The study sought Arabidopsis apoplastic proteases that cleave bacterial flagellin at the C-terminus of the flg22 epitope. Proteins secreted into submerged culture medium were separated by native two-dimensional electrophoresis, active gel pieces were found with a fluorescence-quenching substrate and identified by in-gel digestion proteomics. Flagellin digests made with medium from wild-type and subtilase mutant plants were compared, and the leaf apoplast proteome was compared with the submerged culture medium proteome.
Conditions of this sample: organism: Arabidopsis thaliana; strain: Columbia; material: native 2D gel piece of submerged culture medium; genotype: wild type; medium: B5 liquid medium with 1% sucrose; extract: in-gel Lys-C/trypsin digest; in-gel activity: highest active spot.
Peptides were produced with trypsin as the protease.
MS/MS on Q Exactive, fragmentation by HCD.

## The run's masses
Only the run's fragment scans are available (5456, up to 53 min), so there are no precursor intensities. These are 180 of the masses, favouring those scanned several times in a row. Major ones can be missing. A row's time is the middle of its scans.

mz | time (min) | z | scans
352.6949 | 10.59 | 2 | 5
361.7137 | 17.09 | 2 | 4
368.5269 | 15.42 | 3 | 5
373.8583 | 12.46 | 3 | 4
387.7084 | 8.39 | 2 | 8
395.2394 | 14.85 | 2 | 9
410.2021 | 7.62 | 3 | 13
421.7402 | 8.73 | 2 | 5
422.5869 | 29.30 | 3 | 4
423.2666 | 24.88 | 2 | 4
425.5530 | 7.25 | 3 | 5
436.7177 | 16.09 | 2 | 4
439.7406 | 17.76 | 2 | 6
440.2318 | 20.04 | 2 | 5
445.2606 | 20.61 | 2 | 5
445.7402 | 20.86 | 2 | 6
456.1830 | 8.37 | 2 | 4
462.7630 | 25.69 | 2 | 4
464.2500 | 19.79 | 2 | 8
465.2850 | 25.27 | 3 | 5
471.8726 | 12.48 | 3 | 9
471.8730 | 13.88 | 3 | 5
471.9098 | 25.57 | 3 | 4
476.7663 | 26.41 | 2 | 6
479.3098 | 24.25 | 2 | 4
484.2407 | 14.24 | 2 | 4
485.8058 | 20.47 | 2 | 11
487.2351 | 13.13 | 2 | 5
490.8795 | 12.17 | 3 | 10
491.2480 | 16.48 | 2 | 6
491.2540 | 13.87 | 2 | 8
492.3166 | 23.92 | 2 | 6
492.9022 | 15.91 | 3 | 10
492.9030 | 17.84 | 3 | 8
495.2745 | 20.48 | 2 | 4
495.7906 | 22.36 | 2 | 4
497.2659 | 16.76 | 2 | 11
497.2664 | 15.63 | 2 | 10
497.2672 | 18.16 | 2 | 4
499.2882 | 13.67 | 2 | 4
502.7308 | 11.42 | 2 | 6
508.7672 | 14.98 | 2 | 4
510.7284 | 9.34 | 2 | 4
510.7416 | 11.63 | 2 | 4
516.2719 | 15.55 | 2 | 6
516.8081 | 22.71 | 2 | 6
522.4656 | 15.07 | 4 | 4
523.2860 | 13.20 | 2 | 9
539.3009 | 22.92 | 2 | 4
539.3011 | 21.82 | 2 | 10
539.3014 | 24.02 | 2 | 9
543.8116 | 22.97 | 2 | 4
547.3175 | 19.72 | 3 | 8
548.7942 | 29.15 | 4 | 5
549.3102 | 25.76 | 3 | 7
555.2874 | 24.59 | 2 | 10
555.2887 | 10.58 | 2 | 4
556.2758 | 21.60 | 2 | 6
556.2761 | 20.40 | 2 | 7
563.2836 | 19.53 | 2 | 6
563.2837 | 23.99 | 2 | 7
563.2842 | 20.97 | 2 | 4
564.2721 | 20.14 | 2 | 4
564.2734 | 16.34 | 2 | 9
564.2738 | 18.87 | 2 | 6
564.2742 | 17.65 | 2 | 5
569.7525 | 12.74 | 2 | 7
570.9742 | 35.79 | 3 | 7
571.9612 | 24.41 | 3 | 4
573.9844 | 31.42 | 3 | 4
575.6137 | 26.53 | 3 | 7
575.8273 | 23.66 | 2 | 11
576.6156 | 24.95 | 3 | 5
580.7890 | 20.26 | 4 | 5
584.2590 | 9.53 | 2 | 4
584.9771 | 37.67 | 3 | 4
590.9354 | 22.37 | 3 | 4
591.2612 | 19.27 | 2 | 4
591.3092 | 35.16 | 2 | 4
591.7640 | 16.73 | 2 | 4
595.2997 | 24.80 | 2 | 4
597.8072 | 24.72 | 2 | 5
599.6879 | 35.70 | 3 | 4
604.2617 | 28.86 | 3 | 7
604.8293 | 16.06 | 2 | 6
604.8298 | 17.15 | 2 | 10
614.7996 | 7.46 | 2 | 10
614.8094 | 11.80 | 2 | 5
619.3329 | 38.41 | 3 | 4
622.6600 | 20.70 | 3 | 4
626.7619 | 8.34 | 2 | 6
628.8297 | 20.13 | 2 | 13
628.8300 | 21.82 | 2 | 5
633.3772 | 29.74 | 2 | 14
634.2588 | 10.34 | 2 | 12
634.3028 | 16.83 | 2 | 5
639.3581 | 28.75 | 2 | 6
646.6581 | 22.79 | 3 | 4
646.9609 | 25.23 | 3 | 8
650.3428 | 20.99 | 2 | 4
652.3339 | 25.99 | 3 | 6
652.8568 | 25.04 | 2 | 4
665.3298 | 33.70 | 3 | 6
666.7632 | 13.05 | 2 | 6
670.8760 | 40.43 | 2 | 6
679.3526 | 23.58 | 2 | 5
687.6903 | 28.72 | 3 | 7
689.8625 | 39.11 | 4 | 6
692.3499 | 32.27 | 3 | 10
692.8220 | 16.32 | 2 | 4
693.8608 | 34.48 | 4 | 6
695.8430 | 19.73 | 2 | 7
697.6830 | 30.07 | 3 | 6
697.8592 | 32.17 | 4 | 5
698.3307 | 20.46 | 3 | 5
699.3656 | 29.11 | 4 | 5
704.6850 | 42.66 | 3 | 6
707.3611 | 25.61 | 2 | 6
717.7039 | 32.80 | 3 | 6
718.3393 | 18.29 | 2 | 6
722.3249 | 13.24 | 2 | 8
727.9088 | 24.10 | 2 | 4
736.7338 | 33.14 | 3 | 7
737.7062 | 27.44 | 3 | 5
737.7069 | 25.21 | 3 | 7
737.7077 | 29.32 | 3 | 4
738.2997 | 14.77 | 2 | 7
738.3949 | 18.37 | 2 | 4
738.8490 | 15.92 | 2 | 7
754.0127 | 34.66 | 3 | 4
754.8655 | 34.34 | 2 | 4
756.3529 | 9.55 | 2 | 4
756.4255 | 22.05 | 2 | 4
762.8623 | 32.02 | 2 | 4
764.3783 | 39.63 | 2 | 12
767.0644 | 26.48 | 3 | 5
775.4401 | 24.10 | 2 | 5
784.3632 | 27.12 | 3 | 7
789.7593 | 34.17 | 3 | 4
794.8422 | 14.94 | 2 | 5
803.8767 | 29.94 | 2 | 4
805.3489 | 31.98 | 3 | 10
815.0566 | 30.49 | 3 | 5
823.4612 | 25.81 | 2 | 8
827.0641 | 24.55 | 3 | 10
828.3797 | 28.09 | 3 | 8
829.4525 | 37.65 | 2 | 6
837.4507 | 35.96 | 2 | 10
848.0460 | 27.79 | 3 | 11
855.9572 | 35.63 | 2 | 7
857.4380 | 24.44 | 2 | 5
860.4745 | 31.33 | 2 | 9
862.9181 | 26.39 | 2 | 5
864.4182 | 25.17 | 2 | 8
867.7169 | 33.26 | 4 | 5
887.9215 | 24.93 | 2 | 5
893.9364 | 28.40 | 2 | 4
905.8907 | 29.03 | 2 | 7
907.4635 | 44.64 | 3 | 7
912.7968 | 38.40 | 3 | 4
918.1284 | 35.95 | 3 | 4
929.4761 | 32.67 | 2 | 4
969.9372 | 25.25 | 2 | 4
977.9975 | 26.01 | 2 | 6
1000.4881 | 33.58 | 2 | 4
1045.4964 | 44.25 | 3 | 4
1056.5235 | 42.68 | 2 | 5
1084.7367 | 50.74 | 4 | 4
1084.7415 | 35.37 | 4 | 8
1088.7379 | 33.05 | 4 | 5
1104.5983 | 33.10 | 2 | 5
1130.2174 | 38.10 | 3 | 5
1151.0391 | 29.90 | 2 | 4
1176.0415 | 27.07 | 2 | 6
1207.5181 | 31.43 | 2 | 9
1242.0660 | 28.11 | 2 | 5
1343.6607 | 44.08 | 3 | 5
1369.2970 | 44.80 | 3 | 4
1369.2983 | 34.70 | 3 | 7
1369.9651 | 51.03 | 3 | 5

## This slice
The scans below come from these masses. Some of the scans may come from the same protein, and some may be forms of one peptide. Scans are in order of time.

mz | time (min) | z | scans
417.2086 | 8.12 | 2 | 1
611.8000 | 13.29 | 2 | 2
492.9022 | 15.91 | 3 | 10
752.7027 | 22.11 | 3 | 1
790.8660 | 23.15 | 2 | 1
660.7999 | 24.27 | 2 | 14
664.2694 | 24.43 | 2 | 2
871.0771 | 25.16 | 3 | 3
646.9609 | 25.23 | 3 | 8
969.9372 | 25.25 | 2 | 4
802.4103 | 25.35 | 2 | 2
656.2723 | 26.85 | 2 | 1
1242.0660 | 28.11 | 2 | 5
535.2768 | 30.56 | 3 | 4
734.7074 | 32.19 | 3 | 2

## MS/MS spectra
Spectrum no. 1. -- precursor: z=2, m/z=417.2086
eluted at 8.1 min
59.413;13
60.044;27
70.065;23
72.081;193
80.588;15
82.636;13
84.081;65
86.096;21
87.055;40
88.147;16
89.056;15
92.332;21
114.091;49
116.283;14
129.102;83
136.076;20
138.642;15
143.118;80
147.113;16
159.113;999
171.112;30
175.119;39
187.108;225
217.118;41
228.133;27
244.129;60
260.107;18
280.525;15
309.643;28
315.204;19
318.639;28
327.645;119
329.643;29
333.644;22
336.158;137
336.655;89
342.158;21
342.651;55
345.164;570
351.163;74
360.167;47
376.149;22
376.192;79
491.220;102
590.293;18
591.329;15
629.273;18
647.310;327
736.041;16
Best hit: SVGVDSNR [98%]
From: Maltase (AT9943_LOCUS18913, A0A7G2FDZ4, Arabidopsis thaliana)
Ion assignments:
mz,ion
175.119,y1
376.192,y3
491.220,y4
590.293,y5
647.310,y6
187.108,b2
244.129,b3
60.044,a1
159.113,a2
72.081,imm V
87.055,imm N

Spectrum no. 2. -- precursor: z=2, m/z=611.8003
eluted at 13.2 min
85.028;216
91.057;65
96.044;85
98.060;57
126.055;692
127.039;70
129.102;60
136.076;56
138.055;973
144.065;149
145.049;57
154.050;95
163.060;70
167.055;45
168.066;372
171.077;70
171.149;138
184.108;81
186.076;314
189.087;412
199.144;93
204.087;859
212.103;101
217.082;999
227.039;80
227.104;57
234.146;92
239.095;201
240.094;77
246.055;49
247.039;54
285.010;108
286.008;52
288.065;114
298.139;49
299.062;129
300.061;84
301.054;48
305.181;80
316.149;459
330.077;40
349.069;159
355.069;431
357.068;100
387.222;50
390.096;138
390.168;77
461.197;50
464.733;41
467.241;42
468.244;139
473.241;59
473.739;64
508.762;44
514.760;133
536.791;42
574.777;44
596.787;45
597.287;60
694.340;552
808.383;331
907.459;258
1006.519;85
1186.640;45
Best hit: SEVVNPEYASK [99%]
From: Maltase (AT9943_LOCUS18913, A0A7G2FDZ4, Arabidopsis thaliana)
Ion assignments:
mz,ion
234.146,y2
305.181,y3
468.244,y4
597.287,y5
694.340,y6
808.383,y7
907.459,y8
1006.519,y9
217.082,b2
316.149,b3
129.102,y1-H2O
298.139,b3-H2O
189.087,a2
390.168,internal PEY
136.076,imm Y

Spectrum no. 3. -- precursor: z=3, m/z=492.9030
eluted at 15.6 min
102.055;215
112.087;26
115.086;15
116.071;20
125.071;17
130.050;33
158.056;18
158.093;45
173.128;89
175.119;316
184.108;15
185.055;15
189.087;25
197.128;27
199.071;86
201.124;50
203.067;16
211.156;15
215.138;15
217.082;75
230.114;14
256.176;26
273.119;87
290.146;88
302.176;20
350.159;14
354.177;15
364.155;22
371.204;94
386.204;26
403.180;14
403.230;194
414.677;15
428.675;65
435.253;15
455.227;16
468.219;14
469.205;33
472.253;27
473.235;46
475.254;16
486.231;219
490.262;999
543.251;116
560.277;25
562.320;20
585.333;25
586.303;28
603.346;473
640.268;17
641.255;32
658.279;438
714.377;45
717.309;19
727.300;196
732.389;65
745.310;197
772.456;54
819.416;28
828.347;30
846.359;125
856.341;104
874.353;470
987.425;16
Best hit: RVDDGDSEISLDR [99%]
From: Early nodulin-like protein 2 (ENODL2, Q9T076, Arabidopsis thaliana)
Ion assignments:
mz,ion
175.119,y1
290.146,y2
403.230,y3
490.262,y4
603.346,y5
302.176,y5^2
732.389,y6
819.416,y7
256.176,b2
371.204,b3
486.231,b4
543.251,b5
658.279,b6
745.310,b7
874.353,b8
158.093,y1-NH3
273.119,y2-NH3
386.204,y3-NH3
472.253,y4-H2O
473.235,y4-NH3
585.333,y5-H2O
714.377,y6-H2O
354.177,b3-NH3
468.219,b4-H2O
469.205,b4-NH3
640.268,b6-H2O
641.255,b6-NH3
727.300,b7-H2O
364.155,b7-H2O^2
856.341,b8-H2O
428.675,b8-H2O^2
846.359,a8
173.128,internal IS-CO
185.055,internal DS-H2O
189.087,internal SE-CO
199.071,internal SE-H2O
201.124,internal IS
203.067,internal DS
217.082,internal SE
102.055,imm E
112.087,imm R-NH3

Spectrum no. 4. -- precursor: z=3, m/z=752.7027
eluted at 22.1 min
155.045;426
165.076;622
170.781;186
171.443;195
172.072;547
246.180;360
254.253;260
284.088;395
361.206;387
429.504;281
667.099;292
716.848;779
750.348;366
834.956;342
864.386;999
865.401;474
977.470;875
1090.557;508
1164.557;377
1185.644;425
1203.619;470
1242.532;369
Best hit: GNEEAGTTHGVLLLNSNGMDVK [90%]
From: Maltase (AT9943_LOCUS18913, A0A7G2FDZ4, Arabidopsis thaliana)
Ion assignments:
mz,ion
246.180,y2
361.206,y3
750.348,y7
864.386,y8
977.470,y9
1090.557,y10
1203.619,y11
172.072,b2
1185.644,y11-H2O
155.045,b2-NH3
284.088,b3-NH3

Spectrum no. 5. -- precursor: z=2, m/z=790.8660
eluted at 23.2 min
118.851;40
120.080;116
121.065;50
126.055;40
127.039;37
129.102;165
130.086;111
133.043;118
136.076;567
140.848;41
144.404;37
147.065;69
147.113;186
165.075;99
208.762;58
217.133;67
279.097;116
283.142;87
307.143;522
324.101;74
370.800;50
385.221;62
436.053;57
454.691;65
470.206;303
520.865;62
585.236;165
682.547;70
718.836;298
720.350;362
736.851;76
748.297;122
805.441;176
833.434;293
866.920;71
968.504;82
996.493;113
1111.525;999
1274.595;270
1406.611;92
Best hit: IRDGFMIYDYC(cam)K [99%]
From: Probable xyloglucan endotransglucosylase/hydrolase protein 26 (XTH26, Q9SVV2, Arabidopsis thaliana)
Ion assignments:
mz,ion
147.113,y1
307.143,y2
470.206,y3
585.236,y4
748.297,y5
385.221,b3
720.350,b6
833.434,b7
996.493,b8
1111.525,b9
1274.595,b10
129.102,y1-H2O
130.086,y1-NH3
805.441,a7
968.504,a8
279.097,internal YD
324.101,internal YC(cam)
120.080,imm F
133.043,imm C(cam)
136.076,imm Y

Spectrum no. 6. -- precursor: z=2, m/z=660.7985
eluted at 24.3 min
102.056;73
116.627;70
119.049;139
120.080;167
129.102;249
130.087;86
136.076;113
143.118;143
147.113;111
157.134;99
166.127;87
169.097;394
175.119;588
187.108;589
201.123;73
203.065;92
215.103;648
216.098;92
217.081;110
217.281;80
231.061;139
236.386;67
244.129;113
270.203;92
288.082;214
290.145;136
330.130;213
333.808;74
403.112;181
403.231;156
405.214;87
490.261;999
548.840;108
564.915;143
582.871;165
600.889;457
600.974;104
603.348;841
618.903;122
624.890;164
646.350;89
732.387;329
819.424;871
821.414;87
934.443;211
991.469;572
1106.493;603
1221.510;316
Compared with scan 3, the neutral mass is about 156.10 Da lighter. Recurring here: scan 3's y1, y2, y3, y4, y5, y6 and y7. Shifted by that mass: scan 3's b3 to 215.103 (b2 here), b4 to 330.130 (b3 here).
Best hit: VDDGDSEISLDR [99%]
From: Early nodulin-like protein 2 (ENODL2, Q9T076, Arabidopsis thaliana)
Ion assignments:
mz,ion
175.119,y1
290.145,y2
403.231,y3
490.261,y4
603.348,y5
732.387,y6
819.424,y7
934.443,y8
991.469,y9
1106.493,y10
1221.510,y11
215.103,b2
330.130,b3
187.108,a2
201.123,internal IS
203.065,internal DS
217.081,internal SE
231.061,internal DD
288.082,internal DDG
403.112,internal DDGD
102.056,imm E

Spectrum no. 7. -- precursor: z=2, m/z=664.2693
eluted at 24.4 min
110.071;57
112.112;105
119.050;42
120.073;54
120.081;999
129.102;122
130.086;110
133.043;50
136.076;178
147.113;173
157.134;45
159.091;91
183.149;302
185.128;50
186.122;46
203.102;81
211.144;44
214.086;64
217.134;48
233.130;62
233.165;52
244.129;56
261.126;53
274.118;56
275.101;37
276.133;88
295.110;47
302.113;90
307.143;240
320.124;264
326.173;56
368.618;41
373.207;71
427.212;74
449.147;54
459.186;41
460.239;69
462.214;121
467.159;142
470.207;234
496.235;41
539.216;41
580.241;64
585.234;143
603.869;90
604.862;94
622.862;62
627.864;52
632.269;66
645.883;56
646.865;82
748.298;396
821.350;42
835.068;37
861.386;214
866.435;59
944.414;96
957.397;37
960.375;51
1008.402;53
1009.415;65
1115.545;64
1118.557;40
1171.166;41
Compared with scan 5, the neutral mass is about 253.19 Da lighter. The peaks in common include that scan's y1, y2, y3, y4 and y5. Shifted by that mass: scan 5's b6 to 467.159 (b4 here), b7 to 580.241 (b5 here).
Best hit: DGFM(ox)IYDYC(cam)K [99%]
From: Probable xyloglucan endotransglucosylase/hydrolase protein 26 (XTH26, Q9SVV2, Arabidopsis thaliana)
Ion assignments:
mz,ion
147.113,y1
307.143,y2
470.207,y3
585.234,y4
748.298,y5
861.386,y6
320.124,b3
467.159,b4
580.241,b5
129.102,y1-H2O
130.086,y1-NH3
944.414,y7-CH4SO
302.113,b3-H2O
449.147,b4-H2O
957.397,b8-CH4SO
632.269,prec-CH4SO^2
233.130,internal M(ox)I-CO
261.126,internal M(ox)I
295.110,internal FM(ox)
539.216,internal M(ox)IYD
120.081,imm F
133.043,imm C(cam)
136.076,imm Y

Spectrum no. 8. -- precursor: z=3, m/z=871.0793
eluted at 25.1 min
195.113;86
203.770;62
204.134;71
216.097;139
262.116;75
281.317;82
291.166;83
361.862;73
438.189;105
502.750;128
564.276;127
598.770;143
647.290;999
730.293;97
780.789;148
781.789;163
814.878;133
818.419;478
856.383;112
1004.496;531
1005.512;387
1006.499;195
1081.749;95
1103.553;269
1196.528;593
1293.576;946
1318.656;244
Best hit: KFNVGGSGAWVTNPPENYESWSGK [90%]
From: Early nodulin-like protein 2 (ENODL2, Q9T076, Arabidopsis thaliana)
Ion assignments:
mz,ion
204.134,y2
291.166,y3
564.276,y5
856.383,y7
1196.528,y10
598.770,y10^2
1293.576,y11
647.290,y11^2
818.419,b9
1004.496,b10
502.750,b10^2
1103.553,b11
1318.656,b13
195.113,internal PP
216.097,internal TN

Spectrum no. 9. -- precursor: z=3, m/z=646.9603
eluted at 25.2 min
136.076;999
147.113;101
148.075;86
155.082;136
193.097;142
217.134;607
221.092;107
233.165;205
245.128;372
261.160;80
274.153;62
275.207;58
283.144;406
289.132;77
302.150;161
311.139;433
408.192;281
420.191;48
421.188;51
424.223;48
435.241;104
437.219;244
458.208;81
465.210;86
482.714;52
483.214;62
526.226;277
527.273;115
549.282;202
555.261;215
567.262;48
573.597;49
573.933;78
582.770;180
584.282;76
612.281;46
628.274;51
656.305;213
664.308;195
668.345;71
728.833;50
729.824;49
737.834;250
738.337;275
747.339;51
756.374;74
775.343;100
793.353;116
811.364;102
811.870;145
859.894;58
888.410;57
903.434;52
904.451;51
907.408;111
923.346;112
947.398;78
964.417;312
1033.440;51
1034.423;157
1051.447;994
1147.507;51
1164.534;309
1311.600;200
Best hit: YGPFYFISGNEDNC(cam)KK [99%]
From: Early nodulin-like protein 2 (ENODL2, Q9T076, Arabidopsis thaliana)
Ion assignments:
mz,ion
147.113,y1
275.207,y2
435.241,y3
549.282,y4
664.308,y5
793.353,y6
964.417,y8
482.714,y8^2
1051.447,y9
526.226,y9^2
1164.534,y10
582.770,y10^2
1311.600,y11
656.305,y11^2
737.834,y12^2
811.364,y13^2
859.894,y14^2
573.597,y14^3
888.410,y15^2
221.092,b2
465.210,b4
628.274,b5
775.343,b6
947.398,y8-NH3
1033.440,y9-H2O
1034.423,y9-NH3
1147.507,y10-NH3
728.833,y12-H2O^2
193.097,a2
437.219,a4
155.082,internal GP
217.134,internal PF-CO
233.165,internal FI-CO
245.128,internal PF
261.160,internal FI
283.144,internal FY-CO
289.132,internal C(cam)K
302.150,internal GPF
311.139,internal FY
408.192,internal PFY
424.223,internal YFI
458.208,internal FYF
555.261,internal PFYF
668.345,internal PFYFI
136.076,imm Y
483.214,y8^2+i
573.933,y14^3+i
738.337,y12^2+i
811.870,y13^2+i

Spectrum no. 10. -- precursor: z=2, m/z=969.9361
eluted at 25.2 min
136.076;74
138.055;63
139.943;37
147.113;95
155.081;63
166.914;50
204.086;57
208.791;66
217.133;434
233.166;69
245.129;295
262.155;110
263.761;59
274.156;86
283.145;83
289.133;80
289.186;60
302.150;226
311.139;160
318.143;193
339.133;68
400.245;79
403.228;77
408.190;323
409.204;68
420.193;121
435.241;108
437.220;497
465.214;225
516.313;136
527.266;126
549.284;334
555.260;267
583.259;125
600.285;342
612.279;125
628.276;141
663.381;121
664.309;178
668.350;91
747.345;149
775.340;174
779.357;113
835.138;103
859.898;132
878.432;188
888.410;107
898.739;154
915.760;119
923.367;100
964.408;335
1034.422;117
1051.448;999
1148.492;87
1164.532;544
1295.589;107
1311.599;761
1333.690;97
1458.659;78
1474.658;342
Same neutral mass as scan 9, at another charge and at about the same time. The peaks in common include that scan's y4, y5, y8, y9, y10, y11, y14^2 and y15^2.
Best hit: YGPFYFISGNEDNC(cam)KK [99%]
From: Early nodulin-like protein 2 (ENODL2, Q9T076, Arabidopsis thaliana)
Ion assignments:
mz,ion
147.113,y1
435.241,y3
549.284,y4
664.309,y5
964.408,y8
1051.448,y9
1164.532,y10
1311.599,y11
1474.658,y12
859.898,y14^2
888.410,y15^2
318.143,b3
465.214,b4
628.276,b5
775.340,b6
1034.422,y9-NH3
437.220,a4
600.285,a5
747.345,a6
155.081,internal GP
217.133,internal PF-CO
245.129,internal PF
283.145,internal FY-CO
289.133,internal C(cam)K
302.150,internal GPF
311.139,internal FY
408.190,internal PFY
555.260,internal PFYF
136.076,imm Y

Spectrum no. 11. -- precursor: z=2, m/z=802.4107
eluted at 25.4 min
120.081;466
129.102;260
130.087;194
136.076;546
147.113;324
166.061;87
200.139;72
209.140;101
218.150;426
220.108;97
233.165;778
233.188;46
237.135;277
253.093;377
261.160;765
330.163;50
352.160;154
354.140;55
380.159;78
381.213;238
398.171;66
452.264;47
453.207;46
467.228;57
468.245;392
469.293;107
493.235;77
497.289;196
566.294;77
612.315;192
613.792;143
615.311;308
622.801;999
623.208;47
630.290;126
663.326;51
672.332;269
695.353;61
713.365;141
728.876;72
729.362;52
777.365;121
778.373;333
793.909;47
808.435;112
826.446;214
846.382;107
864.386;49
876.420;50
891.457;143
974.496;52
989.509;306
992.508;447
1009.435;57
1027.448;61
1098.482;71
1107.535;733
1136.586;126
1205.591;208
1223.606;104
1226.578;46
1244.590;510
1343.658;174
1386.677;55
Best hit: FLVHDTLYFSYAK [99%]
From: Early nodulin-like protein 2 (ENODL2, Q9T076, Arabidopsis thaliana)
Ion assignments:
mz,ion
147.113,y1
218.150,y2
381.213,y3
468.245,y4
615.311,y5
778.373,y6
891.457,y7
992.508,y8
1107.535,y9
1244.590,y10
622.801,y10^2
1343.658,y11
672.332,y11^2
728.876,y12^2
261.160,b2
497.289,b4
612.315,b5
713.365,b6
826.446,b7
989.509,b8
1136.586,b9
1223.606,b10
1386.677,b11
729.362,b12^2
129.102,y1-H2O
130.087,y1-NH3
200.139,y2-H2O
974.496,y8-H2O
1226.578,y10-H2O
613.792,y10-H2O^2
663.326,y11-H2O^2
695.353,b6-H2O
808.435,b7-H2O
1205.591,b10-H2O
233.165,a2
469.293,a4
793.909,prec-NH3^2
209.140,internal VH-CO
237.135,internal VH
253.093,internal HD
330.163,internal DTL
352.160,internal VHD
354.140,internal HDT
380.159,internal YFS-H2O
398.171,internal YFS
453.207,internal VHDT
467.228,internal HDTL
120.081,imm F
136.076,imm Y

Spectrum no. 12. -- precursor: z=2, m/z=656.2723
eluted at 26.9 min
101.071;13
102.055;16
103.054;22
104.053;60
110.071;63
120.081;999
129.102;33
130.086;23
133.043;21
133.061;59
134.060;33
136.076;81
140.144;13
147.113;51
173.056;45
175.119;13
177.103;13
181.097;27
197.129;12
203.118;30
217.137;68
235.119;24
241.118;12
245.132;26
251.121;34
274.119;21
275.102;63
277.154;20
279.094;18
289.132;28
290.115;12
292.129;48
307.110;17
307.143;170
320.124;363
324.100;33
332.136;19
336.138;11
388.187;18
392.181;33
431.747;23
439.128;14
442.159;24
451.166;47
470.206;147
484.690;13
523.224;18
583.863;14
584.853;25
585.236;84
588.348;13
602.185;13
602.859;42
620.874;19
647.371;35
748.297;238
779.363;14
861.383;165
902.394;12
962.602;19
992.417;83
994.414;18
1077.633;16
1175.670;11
Against scan 7, the neutral mass is about 15.99 Da lighter. Recurring here: scan 7's b3, y1, y2, y3, y4, y5 and y6. Moved by the same mass: that scan's b4 to 451.166.
Best hit: DGFMIYDYC(cam)K [99%]
From: Probable xyloglucan endotransglucosylase/hydrolase protein 26 (XTH26, Q9SVV2, Arabidopsis thaliana)
Ion assignments:
mz,ion
147.113,y1
307.143,y2
470.206,y3
585.236,y4
748.297,y5
861.383,y6
992.417,y7
173.056,b2
320.124,b3
451.166,b4
129.102,y1-H2O
130.086,y1-NH3
289.132,y2-H2O
290.115,y2-NH3
292.129,a3
217.137,internal MI-CO
245.132,internal MI
277.154,internal IY
324.100,internal YC(cam)
336.138,internal GFM
392.181,internal IYD
439.128,internal DYC(cam)
442.159,internal YDY
523.224,internal MIYD
104.053,imm M
120.081,imm F
133.043,imm C(cam)
136.076,imm Y

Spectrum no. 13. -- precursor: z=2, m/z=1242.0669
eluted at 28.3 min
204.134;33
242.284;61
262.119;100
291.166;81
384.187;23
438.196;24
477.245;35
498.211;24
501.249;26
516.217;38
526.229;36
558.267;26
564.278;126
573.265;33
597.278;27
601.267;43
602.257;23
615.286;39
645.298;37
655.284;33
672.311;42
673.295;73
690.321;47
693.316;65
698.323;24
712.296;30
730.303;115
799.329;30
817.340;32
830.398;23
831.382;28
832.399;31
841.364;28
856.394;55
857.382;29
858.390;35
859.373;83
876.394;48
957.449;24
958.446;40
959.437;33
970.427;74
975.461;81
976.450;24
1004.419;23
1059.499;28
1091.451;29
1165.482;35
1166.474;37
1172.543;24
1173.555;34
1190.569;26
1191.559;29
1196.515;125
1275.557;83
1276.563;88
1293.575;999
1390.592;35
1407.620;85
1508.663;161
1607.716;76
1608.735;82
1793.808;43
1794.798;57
Against scan 8, the neutral mass is about 128.10 Da lighter. The peaks in common include scan 8's y2, y3, y5, y7, y10 and y11. Moved by the same mass: scan 8's b9 to 690.321 (b8 here), b10 to 876.394 (b9 here), b11 to 975.461 (b10 here), b13 to 1190.569 (b12 here).
Best hit: FNVGGSGAWVTNPPENYESWSGK [99%]
From: Early nodulin-like protein 2 (ENODL2, Q9T076, Arabidopsis thaliana)
Ion assignments:
mz,ion
204.134,y2
291.166,y3
477.245,y4
564.278,y5
693.316,y6
856.394,y7
970.427,y8
1196.515,y10
1293.575,y11
1407.620,y12
1508.663,y13
1607.716,y14
1793.808,y15
262.119,b2
690.321,b8
876.394,b9
975.461,b10
1190.569,b12
1275.557,y11-H2O
1276.563,y11-NH3
1390.592,y12-NH3
601.267,b7-H2O
602.257,b7-NH3
672.311,b8-H2O
673.295,b8-NH3
858.390,b9-H2O
859.373,b9-NH3
957.449,b10-H2O
958.446,b10-NH3
1059.499,b11-NH3
1172.543,b12-H2O
438.196,internal NPPE
501.249,internal WVTN
730.303,internal PPENYE
1173.555,b12-H2O+i
1794.798,y15+i

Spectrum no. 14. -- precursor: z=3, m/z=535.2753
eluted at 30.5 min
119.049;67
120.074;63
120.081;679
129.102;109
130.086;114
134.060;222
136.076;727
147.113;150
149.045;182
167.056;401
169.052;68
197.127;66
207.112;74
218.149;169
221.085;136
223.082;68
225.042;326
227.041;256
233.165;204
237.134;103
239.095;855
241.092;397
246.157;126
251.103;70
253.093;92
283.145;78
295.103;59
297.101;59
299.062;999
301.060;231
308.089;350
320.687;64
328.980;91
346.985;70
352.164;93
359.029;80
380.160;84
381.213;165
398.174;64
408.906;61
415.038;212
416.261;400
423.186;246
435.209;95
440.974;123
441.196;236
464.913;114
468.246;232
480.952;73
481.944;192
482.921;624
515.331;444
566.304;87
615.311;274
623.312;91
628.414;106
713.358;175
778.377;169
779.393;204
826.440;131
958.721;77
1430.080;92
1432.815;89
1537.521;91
The same neutral mass as scan 11, in a different charge state, but 5 min later. Recurring here: that scan's b6, b7, y1, y2, y3, y4, y5 and y6.
Best hit: FLVHDTLYFSYAK [99%]
From: Early nodulin-like protein 2 (ENODL2, Q9T076, Arabidopsis thaliana)
Ion assignments:
mz,ion
147.113,y1
218.149,y2
381.213,y3
468.246,y4
615.311,y5
778.377,y6
713.358,b6
826.440,b7
129.102,y1-H2O
130.086,y1-NH3
233.165,a2
380.160,internal YFS-H2O
398.174,internal YFS
120.081,imm F
136.076,imm Y

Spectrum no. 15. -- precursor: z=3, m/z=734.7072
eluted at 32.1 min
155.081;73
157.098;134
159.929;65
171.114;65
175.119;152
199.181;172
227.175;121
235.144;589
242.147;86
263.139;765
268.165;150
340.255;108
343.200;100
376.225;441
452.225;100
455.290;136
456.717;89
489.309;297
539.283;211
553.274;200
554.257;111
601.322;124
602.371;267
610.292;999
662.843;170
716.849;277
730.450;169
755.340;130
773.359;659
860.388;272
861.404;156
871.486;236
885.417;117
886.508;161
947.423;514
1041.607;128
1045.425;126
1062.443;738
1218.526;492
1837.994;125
Best hit: YVLILDPGIGVDSSYGTYNR [99%]
From: Maltase (AT9943_LOCUS18913, A0A7G2FDZ4, Arabidopsis thaliana)
Ion assignments:
mz,ion
175.119,y1
452.225,y3
553.274,y4
610.292,y5
773.359,y6
860.388,y7
947.423,y8
1062.443,y9
1218.526,y11
263.139,b2
376.225,b3
489.309,b4
871.486,b8
1041.607,b10
755.340,y6-H2O
1045.425,y9-NH3
235.144,a2
155.081,internal PG
157.098,internal GV
171.114,internal GI
199.181,internal LI-CO
227.175,internal LI
268.165,internal PGI
455.290,internal LILD
539.283,internal PGIGVD

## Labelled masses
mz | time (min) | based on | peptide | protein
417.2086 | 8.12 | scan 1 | SVGVDSNR | Maltase (A0A7G2FDZ4)
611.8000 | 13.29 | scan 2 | SEVVNPEYASK | Maltase (A0A7G2FDZ4)
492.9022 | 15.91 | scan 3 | RVDDGDSEISLDR | ENODL2
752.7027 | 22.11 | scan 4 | GNEEAGTTHGVLLLNSNGMDVK | Maltase (A0A7G2FDZ4)
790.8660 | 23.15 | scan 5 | IRDGFMIYDYC(cam)K | XTH26
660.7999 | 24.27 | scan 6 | VDDGDSEISLDR | ENODL2
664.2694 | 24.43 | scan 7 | DGFM(ox)IYDYC(cam)K | XTH26
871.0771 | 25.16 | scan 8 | KFNVGGSGAWVTNPPENYESWSGK | ENODL2
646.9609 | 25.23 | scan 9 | YGPFYFISGNEDNC(cam)KK | ENODL2
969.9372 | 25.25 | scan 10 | YGPFYFISGNEDNC(cam)KK | ENODL2
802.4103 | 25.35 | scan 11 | FLVHDTLYFSYAK | ENODL2
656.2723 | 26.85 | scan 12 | DGFMIYDYC(cam)K | XTH26
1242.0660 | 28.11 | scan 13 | FNVGGSGAWVTNPPENYESWSGK | ENODL2
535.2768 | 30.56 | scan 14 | FLVHDTLYFSYAK | ENODL2
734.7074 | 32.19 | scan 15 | YVLILDPGIGVDSSYGTYNR | Maltase (A0A7G2FDZ4)

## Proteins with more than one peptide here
- Scans 1, 2, 4 and 15: 4 peptides of Maltase (AT9943_LOCUS18913, A0A7G2FDZ4, Arabidopsis thaliana). These scans cover residues 465-472, 666-687, 805-824 and 1242-1252 of its 1324 residues.
- Scans 3, 6, 8, 9, 10, 11, 13 and 14: 6 peptides of Early nodulin-like protein 2 (ENODL2, Q9T076, Arabidopsis thaliana). These scans cover residues 30-53, 56-68 and 92-120 of its 349 residues.
- Scans 5, 7 and 12: 2 peptides of Probable xyloglucan endotransglucosylase/hydrolase protein 26 (XTH26, Q9SVV2, Arabidopsis thaliana). These scans cover residues 263-274 of its 292 residues.